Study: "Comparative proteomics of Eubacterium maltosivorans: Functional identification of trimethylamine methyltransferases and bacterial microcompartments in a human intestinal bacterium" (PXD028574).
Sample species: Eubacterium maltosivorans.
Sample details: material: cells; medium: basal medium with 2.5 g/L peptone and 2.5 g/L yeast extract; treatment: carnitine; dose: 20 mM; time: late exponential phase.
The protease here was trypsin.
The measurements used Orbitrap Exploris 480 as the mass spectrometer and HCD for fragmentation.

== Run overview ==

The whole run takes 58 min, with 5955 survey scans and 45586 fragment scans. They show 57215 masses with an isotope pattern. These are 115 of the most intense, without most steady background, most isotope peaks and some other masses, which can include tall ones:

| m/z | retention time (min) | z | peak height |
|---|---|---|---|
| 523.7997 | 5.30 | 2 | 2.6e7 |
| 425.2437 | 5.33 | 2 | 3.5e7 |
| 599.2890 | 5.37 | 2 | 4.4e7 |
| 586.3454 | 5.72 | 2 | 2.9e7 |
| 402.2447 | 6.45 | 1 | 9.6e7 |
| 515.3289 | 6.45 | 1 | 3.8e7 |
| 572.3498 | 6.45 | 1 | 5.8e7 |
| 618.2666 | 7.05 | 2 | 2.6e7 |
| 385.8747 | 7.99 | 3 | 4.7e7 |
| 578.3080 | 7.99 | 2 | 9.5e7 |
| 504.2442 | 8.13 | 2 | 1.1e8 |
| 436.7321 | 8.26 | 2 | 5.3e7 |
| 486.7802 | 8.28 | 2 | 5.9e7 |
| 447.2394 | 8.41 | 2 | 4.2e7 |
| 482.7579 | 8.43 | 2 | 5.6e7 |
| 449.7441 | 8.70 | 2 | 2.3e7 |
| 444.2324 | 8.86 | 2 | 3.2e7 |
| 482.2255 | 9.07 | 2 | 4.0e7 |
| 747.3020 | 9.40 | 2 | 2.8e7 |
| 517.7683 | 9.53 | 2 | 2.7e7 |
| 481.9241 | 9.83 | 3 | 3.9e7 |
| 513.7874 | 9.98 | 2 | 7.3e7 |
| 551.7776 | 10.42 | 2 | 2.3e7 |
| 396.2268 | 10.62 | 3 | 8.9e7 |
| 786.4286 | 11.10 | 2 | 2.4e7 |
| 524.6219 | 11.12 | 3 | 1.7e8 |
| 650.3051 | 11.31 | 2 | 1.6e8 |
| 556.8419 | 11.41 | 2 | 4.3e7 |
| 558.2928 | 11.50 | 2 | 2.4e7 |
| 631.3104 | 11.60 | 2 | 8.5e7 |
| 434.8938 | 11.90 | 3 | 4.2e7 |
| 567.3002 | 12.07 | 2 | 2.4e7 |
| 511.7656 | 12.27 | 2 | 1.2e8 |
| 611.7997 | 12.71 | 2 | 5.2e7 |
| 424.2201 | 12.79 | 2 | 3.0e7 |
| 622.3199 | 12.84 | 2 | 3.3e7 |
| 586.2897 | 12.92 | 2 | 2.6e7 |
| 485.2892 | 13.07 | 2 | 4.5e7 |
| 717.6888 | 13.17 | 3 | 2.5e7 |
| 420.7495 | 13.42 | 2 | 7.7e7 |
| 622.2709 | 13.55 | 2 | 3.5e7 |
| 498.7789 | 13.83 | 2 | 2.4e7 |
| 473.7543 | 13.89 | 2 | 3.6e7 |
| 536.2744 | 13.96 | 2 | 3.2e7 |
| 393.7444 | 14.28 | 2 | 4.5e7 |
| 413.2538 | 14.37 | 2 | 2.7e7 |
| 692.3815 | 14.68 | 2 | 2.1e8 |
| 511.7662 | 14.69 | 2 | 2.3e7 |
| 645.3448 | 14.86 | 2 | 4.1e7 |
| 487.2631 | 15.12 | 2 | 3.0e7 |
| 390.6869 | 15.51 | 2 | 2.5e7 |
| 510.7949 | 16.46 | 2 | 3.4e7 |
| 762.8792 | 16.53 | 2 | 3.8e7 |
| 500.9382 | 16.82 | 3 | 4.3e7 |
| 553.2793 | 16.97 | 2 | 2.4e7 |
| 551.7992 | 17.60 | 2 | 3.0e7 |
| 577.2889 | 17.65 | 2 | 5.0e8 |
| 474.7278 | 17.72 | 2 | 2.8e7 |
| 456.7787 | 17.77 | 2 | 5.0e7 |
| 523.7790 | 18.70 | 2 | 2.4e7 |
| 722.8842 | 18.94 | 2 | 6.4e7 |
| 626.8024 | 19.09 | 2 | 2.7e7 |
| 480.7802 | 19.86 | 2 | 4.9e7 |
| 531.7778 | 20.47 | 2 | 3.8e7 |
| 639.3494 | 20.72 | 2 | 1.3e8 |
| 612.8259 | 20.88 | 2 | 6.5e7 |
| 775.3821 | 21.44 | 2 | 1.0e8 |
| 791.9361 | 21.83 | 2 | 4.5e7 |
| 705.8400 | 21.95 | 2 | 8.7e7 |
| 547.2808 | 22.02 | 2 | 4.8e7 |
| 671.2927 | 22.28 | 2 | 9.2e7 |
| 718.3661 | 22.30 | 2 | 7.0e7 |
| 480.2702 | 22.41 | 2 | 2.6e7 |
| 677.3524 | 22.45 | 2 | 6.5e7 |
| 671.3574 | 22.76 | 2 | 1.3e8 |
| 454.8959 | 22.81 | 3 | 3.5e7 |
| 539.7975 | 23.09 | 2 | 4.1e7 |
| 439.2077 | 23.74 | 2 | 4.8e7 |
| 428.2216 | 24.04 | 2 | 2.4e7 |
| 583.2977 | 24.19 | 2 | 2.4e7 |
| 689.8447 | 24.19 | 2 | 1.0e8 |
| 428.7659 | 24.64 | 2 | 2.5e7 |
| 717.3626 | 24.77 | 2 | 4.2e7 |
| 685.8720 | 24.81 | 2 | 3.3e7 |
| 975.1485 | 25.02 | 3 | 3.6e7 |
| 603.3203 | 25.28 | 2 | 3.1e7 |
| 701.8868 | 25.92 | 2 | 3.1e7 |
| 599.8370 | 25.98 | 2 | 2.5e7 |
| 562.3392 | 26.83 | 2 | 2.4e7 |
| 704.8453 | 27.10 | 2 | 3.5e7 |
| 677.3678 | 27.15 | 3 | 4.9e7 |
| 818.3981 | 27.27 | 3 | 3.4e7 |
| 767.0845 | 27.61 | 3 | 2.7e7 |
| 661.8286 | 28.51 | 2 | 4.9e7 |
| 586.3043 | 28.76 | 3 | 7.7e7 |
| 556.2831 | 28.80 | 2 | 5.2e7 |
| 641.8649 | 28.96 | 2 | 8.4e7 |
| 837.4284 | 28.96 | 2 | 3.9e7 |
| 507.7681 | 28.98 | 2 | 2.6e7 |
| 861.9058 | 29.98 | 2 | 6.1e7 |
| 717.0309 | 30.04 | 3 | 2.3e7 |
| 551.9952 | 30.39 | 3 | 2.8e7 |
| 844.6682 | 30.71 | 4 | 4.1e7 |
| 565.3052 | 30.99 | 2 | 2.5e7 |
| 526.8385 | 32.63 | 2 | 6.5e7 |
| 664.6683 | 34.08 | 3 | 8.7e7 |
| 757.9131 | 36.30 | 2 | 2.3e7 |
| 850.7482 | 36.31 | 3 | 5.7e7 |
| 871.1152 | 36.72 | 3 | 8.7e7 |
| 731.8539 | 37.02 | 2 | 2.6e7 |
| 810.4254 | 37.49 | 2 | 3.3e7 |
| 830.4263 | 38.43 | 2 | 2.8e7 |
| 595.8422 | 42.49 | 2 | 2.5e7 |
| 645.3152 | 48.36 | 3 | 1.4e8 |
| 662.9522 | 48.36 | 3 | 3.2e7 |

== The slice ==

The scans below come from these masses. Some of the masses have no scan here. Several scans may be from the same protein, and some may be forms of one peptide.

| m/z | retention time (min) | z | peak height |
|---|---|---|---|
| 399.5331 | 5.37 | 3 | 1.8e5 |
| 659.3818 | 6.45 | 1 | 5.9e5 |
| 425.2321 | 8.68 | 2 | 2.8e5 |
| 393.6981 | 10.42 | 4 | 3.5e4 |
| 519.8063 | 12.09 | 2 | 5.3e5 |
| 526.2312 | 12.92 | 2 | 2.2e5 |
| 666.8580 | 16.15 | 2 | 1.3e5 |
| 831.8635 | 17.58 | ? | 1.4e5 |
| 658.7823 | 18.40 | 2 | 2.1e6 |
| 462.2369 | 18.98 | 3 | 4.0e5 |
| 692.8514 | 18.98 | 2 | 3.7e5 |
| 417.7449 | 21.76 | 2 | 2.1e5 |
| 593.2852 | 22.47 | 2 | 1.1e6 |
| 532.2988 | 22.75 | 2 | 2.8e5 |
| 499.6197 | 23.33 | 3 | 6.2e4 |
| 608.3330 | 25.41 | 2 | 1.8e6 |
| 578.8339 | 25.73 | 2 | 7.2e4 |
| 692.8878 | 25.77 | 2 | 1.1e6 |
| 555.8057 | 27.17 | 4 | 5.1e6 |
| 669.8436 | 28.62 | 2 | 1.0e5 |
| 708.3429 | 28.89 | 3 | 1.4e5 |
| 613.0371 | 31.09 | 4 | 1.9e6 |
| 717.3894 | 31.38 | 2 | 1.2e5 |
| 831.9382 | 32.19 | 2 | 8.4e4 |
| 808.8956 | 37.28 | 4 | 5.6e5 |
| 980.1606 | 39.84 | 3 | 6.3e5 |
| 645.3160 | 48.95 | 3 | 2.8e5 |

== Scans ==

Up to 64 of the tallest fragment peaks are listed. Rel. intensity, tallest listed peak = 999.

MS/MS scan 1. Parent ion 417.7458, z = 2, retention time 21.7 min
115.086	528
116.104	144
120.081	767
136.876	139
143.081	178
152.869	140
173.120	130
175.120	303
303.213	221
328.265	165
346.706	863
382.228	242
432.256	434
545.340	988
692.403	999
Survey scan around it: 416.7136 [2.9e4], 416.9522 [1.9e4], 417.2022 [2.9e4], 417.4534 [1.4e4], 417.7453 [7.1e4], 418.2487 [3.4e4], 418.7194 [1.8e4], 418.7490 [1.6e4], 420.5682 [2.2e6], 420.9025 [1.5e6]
Candidates:
1) AAFLEKR, probability 99%
Source protein: short-chain-enoyl-CoA hydratase (CPZ25_015200, A0A4P9CAJ7)
Fragment ions: y1 at 175.120, y2 at 303.213, y3 at 432.256, y4 at 545.340, y5 at 692.403, y5(2+) at 346.706, y6(2+) at 382.228, b2 at 143.081, a2 at 115.086, imm. F at 120.081

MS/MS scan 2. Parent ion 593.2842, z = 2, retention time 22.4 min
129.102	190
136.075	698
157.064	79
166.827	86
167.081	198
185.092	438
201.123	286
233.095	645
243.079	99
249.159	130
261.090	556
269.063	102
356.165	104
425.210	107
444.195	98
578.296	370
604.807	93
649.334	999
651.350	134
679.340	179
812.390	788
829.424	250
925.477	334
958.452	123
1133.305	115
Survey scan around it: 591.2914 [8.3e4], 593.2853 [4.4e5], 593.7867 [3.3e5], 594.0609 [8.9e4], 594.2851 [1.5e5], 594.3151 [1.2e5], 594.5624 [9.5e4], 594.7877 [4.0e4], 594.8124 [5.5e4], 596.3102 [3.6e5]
Candidates:
1) EMLYACTNIK, probability 90%
Source protein: short-chain-enoyl-CoA hydratase (CPZ25_015200, A0A4P9CAJ7)
Fragment ions: y5 at 578.296, y6 at 649.334, y7 at 812.390, y8 at 925.477, b2 at 261.090, y1-18 at 129.102, b2-18 at 243.079, b3-18 at 356.165, a2 at 233.095, imm. Y at 136.075

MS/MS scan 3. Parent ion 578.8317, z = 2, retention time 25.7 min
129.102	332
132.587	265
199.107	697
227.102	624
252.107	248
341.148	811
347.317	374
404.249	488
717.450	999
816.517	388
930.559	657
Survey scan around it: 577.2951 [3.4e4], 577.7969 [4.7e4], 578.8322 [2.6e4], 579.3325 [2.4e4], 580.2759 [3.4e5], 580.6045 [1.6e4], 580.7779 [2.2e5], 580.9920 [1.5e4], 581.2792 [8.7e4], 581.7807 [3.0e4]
Candidates:
1) PENVTLVGVTK, probability 90%
Source protein: Pyridoxal phosphate homeostasis protein (CPZ25_006770, A0A4P9C6D7)
Fragment ions: y4 at 404.249, y7 at 717.450, y8 at 816.517, y9 at 930.559, b2 at 227.102, b3 at 341.148, y1-18 at 129.102, a2 at 199.107

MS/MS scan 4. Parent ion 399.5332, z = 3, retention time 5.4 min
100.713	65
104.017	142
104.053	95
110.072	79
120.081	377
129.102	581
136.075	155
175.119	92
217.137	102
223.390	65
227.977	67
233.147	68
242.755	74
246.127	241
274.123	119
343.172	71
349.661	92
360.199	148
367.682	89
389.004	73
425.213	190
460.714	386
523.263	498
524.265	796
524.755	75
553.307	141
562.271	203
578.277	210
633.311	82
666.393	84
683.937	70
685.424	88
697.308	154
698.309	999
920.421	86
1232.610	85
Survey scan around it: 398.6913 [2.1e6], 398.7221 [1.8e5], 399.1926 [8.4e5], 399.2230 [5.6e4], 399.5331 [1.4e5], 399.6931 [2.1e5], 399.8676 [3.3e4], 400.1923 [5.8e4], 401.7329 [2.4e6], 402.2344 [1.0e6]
Candidates: unknown

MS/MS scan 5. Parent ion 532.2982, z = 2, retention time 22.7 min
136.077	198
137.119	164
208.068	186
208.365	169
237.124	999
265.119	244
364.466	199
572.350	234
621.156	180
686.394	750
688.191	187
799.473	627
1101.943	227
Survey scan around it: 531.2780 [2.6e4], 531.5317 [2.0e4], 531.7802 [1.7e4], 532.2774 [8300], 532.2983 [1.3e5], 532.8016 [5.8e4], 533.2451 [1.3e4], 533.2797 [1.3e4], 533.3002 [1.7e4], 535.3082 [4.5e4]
Candidates:
1) TYINGILNR, probability 90%
Source protein: Transcription antitermination protein NusB (nusB, A0A4P9CCK4)
Fragment ions: y5 at 572.350, y6 at 686.394, y7 at 799.473, b2 at 265.119, a2 at 237.124, imm. Y at 136.077

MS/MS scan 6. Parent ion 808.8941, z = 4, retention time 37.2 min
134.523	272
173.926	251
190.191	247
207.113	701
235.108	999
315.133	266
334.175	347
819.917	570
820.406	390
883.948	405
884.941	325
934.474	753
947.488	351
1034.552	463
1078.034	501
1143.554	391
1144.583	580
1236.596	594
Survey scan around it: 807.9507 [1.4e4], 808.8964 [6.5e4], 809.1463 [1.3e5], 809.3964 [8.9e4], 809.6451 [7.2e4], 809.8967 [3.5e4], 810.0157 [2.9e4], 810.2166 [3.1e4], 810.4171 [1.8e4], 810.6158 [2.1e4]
Candidates:
1) SFVAGADIGEMSSLTQAEGEAFGKKGNDIFR, probability 90%
Source protein: short-chain-enoyl-CoA hydratase (CPZ25_015200, A0A4P9CAJ7)
Fragment ions: y15(2+) at 819.917, y16(2+) at 883.948, y17(2+) at 934.474, y20(2+) at 1078.034, y21(2+) at 1143.554, y23(2+) at 1236.596, b2 at 235.108, b3 at 334.175, a2 at 207.113

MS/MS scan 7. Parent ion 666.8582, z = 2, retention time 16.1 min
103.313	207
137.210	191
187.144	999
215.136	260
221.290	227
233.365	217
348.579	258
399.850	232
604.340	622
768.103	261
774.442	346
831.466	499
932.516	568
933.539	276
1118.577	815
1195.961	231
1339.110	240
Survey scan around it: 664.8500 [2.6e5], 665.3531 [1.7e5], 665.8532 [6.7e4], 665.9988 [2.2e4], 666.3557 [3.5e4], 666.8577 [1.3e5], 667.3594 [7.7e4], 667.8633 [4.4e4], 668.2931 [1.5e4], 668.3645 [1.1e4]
Candidates:
1) TLGETGGIGTVATR, probability 90%
Source protein: DNA topoisomerase 3 (topB, A0A4P9CDX6)
Fragment ions: y6 at 604.340, y8 at 774.442, y9 at 831.466, y10 at 932.516, y12 at 1118.577, b2 at 215.136, a2 at 187.144

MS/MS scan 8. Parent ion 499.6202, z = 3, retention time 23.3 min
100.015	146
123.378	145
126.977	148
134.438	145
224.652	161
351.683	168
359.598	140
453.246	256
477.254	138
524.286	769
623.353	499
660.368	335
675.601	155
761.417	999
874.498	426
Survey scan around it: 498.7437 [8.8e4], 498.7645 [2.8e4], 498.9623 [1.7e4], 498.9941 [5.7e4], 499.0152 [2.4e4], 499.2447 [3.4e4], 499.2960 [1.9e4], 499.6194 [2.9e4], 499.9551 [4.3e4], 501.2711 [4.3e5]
Candidates:
1) PQGAVAVITIDREK, probability 90%
Source protein: short-chain-enoyl-CoA hydratase (CPZ25_015200, A0A4P9CAJ7)
Fragment ions: y5 at 660.368, y6 at 761.417, y7 at 874.498, b5 at 453.246, b6 at 524.286, b7 at 623.353

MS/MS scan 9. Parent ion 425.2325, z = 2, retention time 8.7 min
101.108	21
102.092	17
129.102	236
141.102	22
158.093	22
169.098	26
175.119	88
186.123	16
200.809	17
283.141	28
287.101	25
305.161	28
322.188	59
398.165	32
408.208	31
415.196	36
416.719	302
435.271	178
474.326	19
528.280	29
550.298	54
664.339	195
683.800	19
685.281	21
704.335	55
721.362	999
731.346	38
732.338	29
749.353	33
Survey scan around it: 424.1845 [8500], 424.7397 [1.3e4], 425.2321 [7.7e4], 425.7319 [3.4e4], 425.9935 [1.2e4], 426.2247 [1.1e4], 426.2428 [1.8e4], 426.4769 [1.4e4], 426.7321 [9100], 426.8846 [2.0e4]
Candidates:
1) KGNDIFR, probability 99%
Source protein: short-chain-enoyl-CoA hydratase (CPZ25_015200, A0A4P9CAJ7)
Fragment ions: y1 at 175.119, y2 at 322.188, y3 at 435.271, y4 at 550.298, y5 at 664.339, y6 at 721.362, b2 at 186.123, b4 at 415.196, b5 at 528.280, y1-17 at 158.093, y2-17 at 305.161, y6-17 at 704.335, b2-17 at 169.098, b3-17 at 283.141, b4-17 at 398.165, a1 at 101.108, precursor-17(2+) at 416.719

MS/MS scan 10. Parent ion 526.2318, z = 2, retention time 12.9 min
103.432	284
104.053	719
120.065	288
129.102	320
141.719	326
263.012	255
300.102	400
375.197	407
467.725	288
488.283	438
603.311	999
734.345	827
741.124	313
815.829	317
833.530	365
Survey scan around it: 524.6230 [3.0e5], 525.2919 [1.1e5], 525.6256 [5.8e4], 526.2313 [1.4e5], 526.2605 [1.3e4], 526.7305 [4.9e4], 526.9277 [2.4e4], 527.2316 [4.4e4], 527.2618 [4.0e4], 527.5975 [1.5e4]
Candidates:
1) EGMMDINNK, probability 99%
Source protein: Carbohydrate kinase (CPZ25_010035, A0A4P9C807)
Fragment ions: y3 at 375.197, y4 at 488.283, y5 at 603.311, y6 at 734.345, y1-18 at 129.102, b3-18 at 300.102, imm. M at 104.053

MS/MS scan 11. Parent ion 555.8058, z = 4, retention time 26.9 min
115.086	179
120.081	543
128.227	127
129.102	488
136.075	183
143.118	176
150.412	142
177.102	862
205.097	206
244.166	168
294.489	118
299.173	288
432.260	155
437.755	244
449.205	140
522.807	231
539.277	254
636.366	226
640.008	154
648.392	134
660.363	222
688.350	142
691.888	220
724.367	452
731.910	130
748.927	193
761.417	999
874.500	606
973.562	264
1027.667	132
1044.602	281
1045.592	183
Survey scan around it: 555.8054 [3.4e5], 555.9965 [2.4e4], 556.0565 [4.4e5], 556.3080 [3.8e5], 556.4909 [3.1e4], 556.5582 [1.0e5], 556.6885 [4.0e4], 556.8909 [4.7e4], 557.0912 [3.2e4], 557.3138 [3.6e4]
Compared with scan 8, the neutral mass is about 723.36 Da heavier. The peaks in common include that scan's y5, y6 and y7.
Candidates:
1) GFVKYEPQGAVAVITIDREK, probability 99%
Source protein: short-chain-enoyl-CoA hydratase (CPZ25_015200, A0A4P9CAJ7)
Fragment ions: y5 at 660.363, y6 at 761.417, y7 at 874.500, y7(2+) at 437.755, y8 at 973.562, y9 at 1044.602, y9(2+) at 522.807, y12(2+) at 636.366, y14(2+) at 748.927, b2 at 205.097, b4 at 432.260, b6 at 724.367, b10(2+) at 539.277, y1-18 at 129.102, y13-17(2+) at 691.888, a2 at 177.102, internal GAVA at 299.173, imm. F at 120.081, imm. Y at 136.075

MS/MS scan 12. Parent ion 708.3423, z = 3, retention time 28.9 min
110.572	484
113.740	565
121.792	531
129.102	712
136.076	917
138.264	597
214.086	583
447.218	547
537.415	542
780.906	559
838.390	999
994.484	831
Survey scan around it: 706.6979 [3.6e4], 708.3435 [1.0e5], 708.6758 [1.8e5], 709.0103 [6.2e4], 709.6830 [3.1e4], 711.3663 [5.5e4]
Candidates:
1) SVEETQAVVDAGVYDLGENK, probability 60%
Source protein: Pyridoxal phosphate homeostasis protein (CPZ25_006770, A0A4P9C6D7), if the peptide is right
Fragment ions: y4 at 447.218, y7 at 838.390, y9 at 994.484, y1-18 at 129.102, imm. Y at 136.076

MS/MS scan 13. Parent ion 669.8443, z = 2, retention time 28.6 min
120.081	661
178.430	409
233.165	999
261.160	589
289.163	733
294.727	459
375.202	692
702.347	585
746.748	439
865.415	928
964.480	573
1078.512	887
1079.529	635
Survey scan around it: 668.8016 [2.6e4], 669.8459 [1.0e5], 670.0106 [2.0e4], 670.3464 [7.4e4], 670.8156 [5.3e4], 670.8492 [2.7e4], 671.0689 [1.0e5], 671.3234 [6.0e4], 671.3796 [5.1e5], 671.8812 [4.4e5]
Candidates:
1) FINVYNALDNR, probability 99%
Source protein: Carbohydrate kinase (CPZ25_010035, A0A4P9C807)
Fragment ions: y2 at 289.163, y6 at 702.347, y7 at 865.415, y8 at 964.480, y9 at 1078.512, b2 at 261.160, b3 at 375.202, a2 at 233.165, imm. F at 120.081

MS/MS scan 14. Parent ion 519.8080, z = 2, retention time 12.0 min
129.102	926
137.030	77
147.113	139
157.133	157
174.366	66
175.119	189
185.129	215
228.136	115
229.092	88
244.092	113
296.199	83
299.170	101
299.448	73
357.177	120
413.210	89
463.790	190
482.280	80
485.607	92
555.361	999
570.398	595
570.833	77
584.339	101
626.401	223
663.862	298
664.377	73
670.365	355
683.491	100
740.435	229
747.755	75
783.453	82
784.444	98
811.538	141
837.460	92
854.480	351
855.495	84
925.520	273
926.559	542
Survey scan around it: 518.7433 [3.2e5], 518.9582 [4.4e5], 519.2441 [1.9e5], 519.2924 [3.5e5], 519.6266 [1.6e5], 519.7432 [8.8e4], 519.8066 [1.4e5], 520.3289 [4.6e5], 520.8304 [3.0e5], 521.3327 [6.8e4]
Candidates:
1) IANNAPIAVR, probability 99%
Source protein: short-chain-enoyl-CoA hydratase (CPZ25_015200, A0A4P9CAJ7)
Fragment ions: y1 at 175.119, y5 at 555.361, y6 at 626.401, y7 at 740.435, y8 at 854.480, y9 at 925.520, b2 at 185.129, b3 at 299.170, b4 at 413.210, y8-17 at 837.460, a2 at 157.133

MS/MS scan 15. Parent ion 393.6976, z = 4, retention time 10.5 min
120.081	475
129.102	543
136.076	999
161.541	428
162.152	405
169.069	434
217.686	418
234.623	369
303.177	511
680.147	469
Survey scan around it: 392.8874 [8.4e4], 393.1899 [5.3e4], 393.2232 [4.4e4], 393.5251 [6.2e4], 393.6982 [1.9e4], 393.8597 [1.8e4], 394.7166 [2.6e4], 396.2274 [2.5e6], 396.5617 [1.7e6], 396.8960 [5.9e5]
Candidates:
1) KKYAEYEEDIQR, probability 60%
Source protein: Sugar ABC transporter substrate-binding protein (CPZ25_011940, A0A4V1GM45), if the peptide is right
Fragment ions: y2 at 303.177, b2(2+) at 129.102, imm. Y at 136.076

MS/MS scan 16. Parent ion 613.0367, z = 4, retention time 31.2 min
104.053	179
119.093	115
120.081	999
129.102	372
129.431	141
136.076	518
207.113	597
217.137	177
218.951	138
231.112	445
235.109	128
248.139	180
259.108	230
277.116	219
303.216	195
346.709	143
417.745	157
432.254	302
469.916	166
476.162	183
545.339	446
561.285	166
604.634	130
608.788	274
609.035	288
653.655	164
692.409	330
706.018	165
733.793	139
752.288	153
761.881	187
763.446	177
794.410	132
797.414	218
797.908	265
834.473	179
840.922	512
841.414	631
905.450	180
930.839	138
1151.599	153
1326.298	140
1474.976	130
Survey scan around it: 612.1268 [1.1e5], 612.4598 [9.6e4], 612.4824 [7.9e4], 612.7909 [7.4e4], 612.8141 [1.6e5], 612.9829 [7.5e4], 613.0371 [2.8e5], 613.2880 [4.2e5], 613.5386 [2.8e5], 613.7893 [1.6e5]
Against scan 1, this peptide measures about 1614.64 Da heavier. Recurring here: scan 1's y2, y3, y4, y5 and y5(2+).
Candidates:
1) QFGGCFESADQKEGMAAFLEKR, probability 99%
Source protein: short-chain-enoyl-CoA hydratase (CPZ25_015200, A0A4P9CAJ7)
Fragment ions: y2 at 303.216, y3 at 432.254, y4 at 545.339, y5 at 692.409, y5(2+) at 346.709, y6 at 763.446, y7 at 834.473, y7(2+) at 417.745, y10 at 1151.599, y12(3+) at 469.916, y13(2+) at 761.881, y14(2+) at 797.414, y15(2+) at 840.922, y16(2+) at 905.450, b2-17 at 259.108, b5-17 at 476.162, b14-18(2+) at 733.793, a2 at 248.139, precursor-17(4+) at 608.788, internal FE at 277.116, imm. M at 104.053, imm. F at 120.081, precursor-17(4+)+i at 609.035

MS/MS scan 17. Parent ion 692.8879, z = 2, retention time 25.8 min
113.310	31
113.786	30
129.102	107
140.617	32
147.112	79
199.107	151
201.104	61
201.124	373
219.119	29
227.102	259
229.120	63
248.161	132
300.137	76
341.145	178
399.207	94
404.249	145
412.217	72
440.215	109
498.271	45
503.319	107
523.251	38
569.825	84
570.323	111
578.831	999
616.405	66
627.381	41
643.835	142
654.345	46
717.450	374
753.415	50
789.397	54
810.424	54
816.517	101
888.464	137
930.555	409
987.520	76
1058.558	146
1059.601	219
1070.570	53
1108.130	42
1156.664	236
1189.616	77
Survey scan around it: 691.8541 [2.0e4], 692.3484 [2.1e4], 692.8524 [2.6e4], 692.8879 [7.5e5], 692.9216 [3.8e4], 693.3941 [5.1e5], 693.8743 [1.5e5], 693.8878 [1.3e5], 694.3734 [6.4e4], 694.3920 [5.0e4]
Against scan 3, the neutral mass is about 228.11 Da heavier. Shared peaks include scan 3's y4, y7, y8 and y9.
Candidates:
1) DIPENVTLVGVTK, probability 99%
Source protein: Pyridoxal phosphate homeostasis protein (CPZ25_006770, A0A4P9C6D7)
Fragment ions: y1 at 147.112, y2 at 248.161, y4 at 404.249, y5 at 503.319, y6 at 616.405, y7 at 717.450, y8 at 816.517, y9 at 930.555, y10 at 1059.601, y11 at 1156.664, y11(2+) at 578.831, b2 at 229.120, y1-18 at 129.102, y11-18(2+) at 569.825, y11-17(2+) at 570.323, a2 at 201.124, internal PE-28 at 199.107, internal PE at 227.102, internal PEN at 341.145, internal PENV at 440.215, internal PENVTL at 654.345
Likely co-fragmented peptide: VPMAVVEDVEVAK (2+), giving b4 at 399.207, b5 at 498.271, y7 at 789.397, y8 at 888.464, y11 at 1189.616

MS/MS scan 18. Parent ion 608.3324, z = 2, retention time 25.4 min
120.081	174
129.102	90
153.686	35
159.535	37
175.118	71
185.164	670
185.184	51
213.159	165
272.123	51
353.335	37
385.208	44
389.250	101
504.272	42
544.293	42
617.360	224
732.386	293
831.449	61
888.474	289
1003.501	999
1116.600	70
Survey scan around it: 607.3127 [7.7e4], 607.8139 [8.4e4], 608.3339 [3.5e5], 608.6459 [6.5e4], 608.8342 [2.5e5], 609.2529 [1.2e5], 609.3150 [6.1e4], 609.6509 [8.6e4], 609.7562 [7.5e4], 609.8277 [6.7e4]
Candidates:
1) VIDGVDLDTIR, probability 99%
Source protein: short-chain-enoyl-CoA hydratase (CPZ25_015200, A0A4P9CAJ7)
Fragment ions: y1 at 175.118, y3 at 389.250, y4 at 504.272, y5 at 617.360, y6 at 732.386, y7 at 831.449, y8 at 888.474, y9 at 1003.501, y10 at 1116.600, b2 at 213.159, b4 at 385.208, a2 at 185.164, internal DGV at 272.123

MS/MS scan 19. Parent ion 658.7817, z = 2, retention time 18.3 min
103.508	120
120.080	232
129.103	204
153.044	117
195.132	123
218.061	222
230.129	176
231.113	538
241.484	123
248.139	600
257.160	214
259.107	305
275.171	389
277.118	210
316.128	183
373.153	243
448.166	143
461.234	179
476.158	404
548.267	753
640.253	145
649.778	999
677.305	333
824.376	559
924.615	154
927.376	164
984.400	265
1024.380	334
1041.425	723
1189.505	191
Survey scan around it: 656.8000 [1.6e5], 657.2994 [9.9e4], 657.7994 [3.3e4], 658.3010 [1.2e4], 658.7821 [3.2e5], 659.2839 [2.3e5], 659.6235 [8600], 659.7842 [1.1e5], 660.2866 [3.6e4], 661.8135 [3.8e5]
Candidates:
1) QFGGCFESADQK, probability 99%
Source protein: short-chain-enoyl-CoA hydratase (CPZ25_015200, A0A4P9CAJ7)
Fragment ions: y2 at 275.171, y4 at 461.234, y5 at 548.267, y6 at 677.305, y7 at 824.376, y9 at 984.400, y10 at 1041.425, b6 at 640.253, b9 at 927.376, y1-18 at 129.103, y2-18 at 257.160, b2-17 at 259.107, b3-17 at 316.128, b4-17 at 373.153, b5-17 at 476.158, b10-18 at 1024.380, a2 at 248.139, precursor-18(2+) at 649.778, internal GGC at 218.061, internal FE at 277.118, imm. F at 120.080

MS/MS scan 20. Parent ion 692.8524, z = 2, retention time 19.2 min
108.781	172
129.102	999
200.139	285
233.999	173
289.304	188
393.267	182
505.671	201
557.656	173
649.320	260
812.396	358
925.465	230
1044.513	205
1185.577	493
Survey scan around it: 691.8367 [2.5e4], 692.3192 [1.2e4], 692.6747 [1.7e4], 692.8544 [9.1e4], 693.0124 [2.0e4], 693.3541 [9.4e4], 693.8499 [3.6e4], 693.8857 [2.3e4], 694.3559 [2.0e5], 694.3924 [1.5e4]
Candidates:
1) AKEMLYACTNIK, probability 90%
Source protein: short-chain-enoyl-CoA hydratase (CPZ25_015200, A0A4P9CAJ7)
Fragment ions: y7 at 812.396, y8 at 925.465, y10 at 1185.577, b2 at 200.139, y1-18 at 129.102

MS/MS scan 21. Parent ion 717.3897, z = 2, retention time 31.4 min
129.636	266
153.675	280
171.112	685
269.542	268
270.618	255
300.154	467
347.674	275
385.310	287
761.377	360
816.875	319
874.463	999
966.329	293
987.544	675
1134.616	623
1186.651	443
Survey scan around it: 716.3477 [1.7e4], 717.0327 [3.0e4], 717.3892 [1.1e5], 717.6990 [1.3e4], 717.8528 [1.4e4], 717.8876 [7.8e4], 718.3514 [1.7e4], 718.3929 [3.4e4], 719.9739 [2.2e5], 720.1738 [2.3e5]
Candidates:
1) AVEFILERVETQ, probability 90%
Source protein: ATPase (CPZ25_003350, A0A4P9C534)
Fragment ions: y6 at 761.377, y7 at 874.463, y8 at 987.544, y9 at 1134.616, b2 at 171.112, b3 at 300.154, b10 at 1186.651

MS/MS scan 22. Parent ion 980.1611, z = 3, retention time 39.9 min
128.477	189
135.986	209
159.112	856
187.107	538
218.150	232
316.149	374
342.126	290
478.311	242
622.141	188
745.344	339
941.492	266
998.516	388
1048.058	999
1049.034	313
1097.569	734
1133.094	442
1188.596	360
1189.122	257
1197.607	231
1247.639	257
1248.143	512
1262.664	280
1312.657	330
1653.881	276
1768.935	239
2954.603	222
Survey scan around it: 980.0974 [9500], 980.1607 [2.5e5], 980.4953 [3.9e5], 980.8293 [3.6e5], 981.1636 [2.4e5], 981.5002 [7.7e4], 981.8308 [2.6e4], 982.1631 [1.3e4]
Candidates:
1) SVEETQAVVDAGVYDLGENKVQEFLAK, probability 90%
Source protein: Pyridoxal phosphate homeostasis protein (CPZ25_006770, A0A4P9C6D7)
Fragment ions: y2 at 218.150, y4 at 478.311, y11 at 1262.664, y14 at 1653.881, y18(2+) at 998.516, y19(2+) at 1048.058, y20(2+) at 1097.569, y21(2+) at 1133.094, y23(2+) at 1247.639, b2 at 187.107, b3 at 316.149, b7 at 745.344, y22-17(2+) at 1188.596, a2 at 159.112, y23(2+)+i at 1248.143

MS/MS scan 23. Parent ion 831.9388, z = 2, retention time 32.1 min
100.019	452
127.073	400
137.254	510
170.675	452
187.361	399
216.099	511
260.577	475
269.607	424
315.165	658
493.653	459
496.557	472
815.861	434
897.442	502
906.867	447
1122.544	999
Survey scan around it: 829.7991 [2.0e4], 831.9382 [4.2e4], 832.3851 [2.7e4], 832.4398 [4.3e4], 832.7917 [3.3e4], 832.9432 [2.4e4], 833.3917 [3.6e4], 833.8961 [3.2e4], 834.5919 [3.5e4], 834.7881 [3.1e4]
Candidates:
1) TNVLIQFNLAEEGSK, probability 60%
Source protein: Pyridoxal phosphate homeostasis protein (CPZ25_006770, A0A4P9C6D7), if the peptide is right
Fragment ions: y10 at 1122.544, b2 at 216.099, b3 at 315.165

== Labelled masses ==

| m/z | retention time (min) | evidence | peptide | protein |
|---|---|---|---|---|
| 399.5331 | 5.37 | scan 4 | no label | - |
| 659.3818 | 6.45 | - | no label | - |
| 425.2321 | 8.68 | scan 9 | KGNDIFR | short-chain-enoyl-CoA hydratase (A0A4P9CAJ7) |
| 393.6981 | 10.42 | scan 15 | KKYAEYEEDIQR (uncertain) | Sugar ABC transporter substrate-binding protein (A0A4V1GM45), if the peptide is right |
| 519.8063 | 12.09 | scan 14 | IANNAPIAVR | short-chain-enoyl-CoA hydratase (A0A4P9CAJ7) |
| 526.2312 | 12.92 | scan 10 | EGMMDINNK | Carbohydrate kinase (A0A4P9C807) |
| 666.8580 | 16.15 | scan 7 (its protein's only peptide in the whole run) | TLGETGGIGTVATR | topB (rests on one peptide) |
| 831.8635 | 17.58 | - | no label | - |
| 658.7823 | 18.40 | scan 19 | QFGGCFESADQK | short-chain-enoyl-CoA hydratase (A0A4P9CAJ7) |
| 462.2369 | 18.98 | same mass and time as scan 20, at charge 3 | AKEMLYACTNIK | short-chain-enoyl-CoA hydratase (A0A4P9CAJ7) |
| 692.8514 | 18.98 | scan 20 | AKEMLYACTNIK | short-chain-enoyl-CoA hydratase (A0A4P9CAJ7) |
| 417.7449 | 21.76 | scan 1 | AAFLEKR | short-chain-enoyl-CoA hydratase (A0A4P9CAJ7) |
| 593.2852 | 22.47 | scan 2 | EMLYACTNIK | short-chain-enoyl-CoA hydratase (A0A4P9CAJ7) |
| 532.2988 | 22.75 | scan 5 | TYINGILNR | nusB |
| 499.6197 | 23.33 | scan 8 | PQGAVAVITIDREK | short-chain-enoyl-CoA hydratase (A0A4P9CAJ7) |
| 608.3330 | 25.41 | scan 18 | VIDGVDLDTIR | short-chain-enoyl-CoA hydratase (A0A4P9CAJ7) |
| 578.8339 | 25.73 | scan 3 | PENVTLVGVTK | Pyridoxal phosphate homeostasis protein (A0A4P9C6D7) |
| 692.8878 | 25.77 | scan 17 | DIPENVTLVGVTK | Pyridoxal phosphate homeostasis protein (A0A4P9C6D7) |
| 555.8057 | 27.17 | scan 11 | GFVKYEPQGAVAVITIDREK | short-chain-enoyl-CoA hydratase (A0A4P9CAJ7) |
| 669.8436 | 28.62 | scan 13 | FINVYNALDNR | Carbohydrate kinase (A0A4P9C807) |
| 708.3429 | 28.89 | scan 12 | SVEETQAVVDAGVYDLGENK (uncertain) | Pyridoxal phosphate homeostasis protein (A0A4P9C6D7), if the peptide is right |
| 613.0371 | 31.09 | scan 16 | QFGGCFESADQKEGMAAFLEKR | short-chain-enoyl-CoA hydratase (A0A4P9CAJ7) |
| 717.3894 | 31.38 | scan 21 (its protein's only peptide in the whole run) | AVEFILERVETQ | ATPase (A0A4P9C534) (rests on one peptide) |
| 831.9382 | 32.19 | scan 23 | TNVLIQFNLAEEGSK (uncertain) | Pyridoxal phosphate homeostasis protein (A0A4P9C6D7), if the peptide is right |
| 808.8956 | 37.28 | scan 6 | SFVAGADIGEMSSLTQAEGEAFGKKGNDIFR | short-chain-enoyl-CoA hydratase (A0A4P9CAJ7) |
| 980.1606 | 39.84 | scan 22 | SVEETQAVVDAGVYDLGENKVQEFLAK | Pyridoxal phosphate homeostasis protein (A0A4P9C6D7) |
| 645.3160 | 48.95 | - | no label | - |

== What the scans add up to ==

- Scans 1, 2, 6, 8, 9, 11, 14, 16, 18, 19 and 20: 11 peptides of short-chain-enoyl-CoA hydratase (CPZ25_015200, A0A4P9CAJ7). These scans cover residues 2-21, 37-47, 58-88, 155-166, 196-205 and 229-250 of its 258 residues.
- Scans 3, 17 and 22: 3 peptides of Pyridoxal phosphate homeostasis protein (CPZ25_006770, A0A4P9C6D7). These scans cover residues 16-28 and 31-57 of its 220 residues. Scans 12 and 23 may belong here too.
- Scans 10 and 13: 2 peptides of Carbohydrate kinase (CPZ25_010035, A0A4P9C807). These scans cover residues 183-191 and 494-504 of its 506 residues.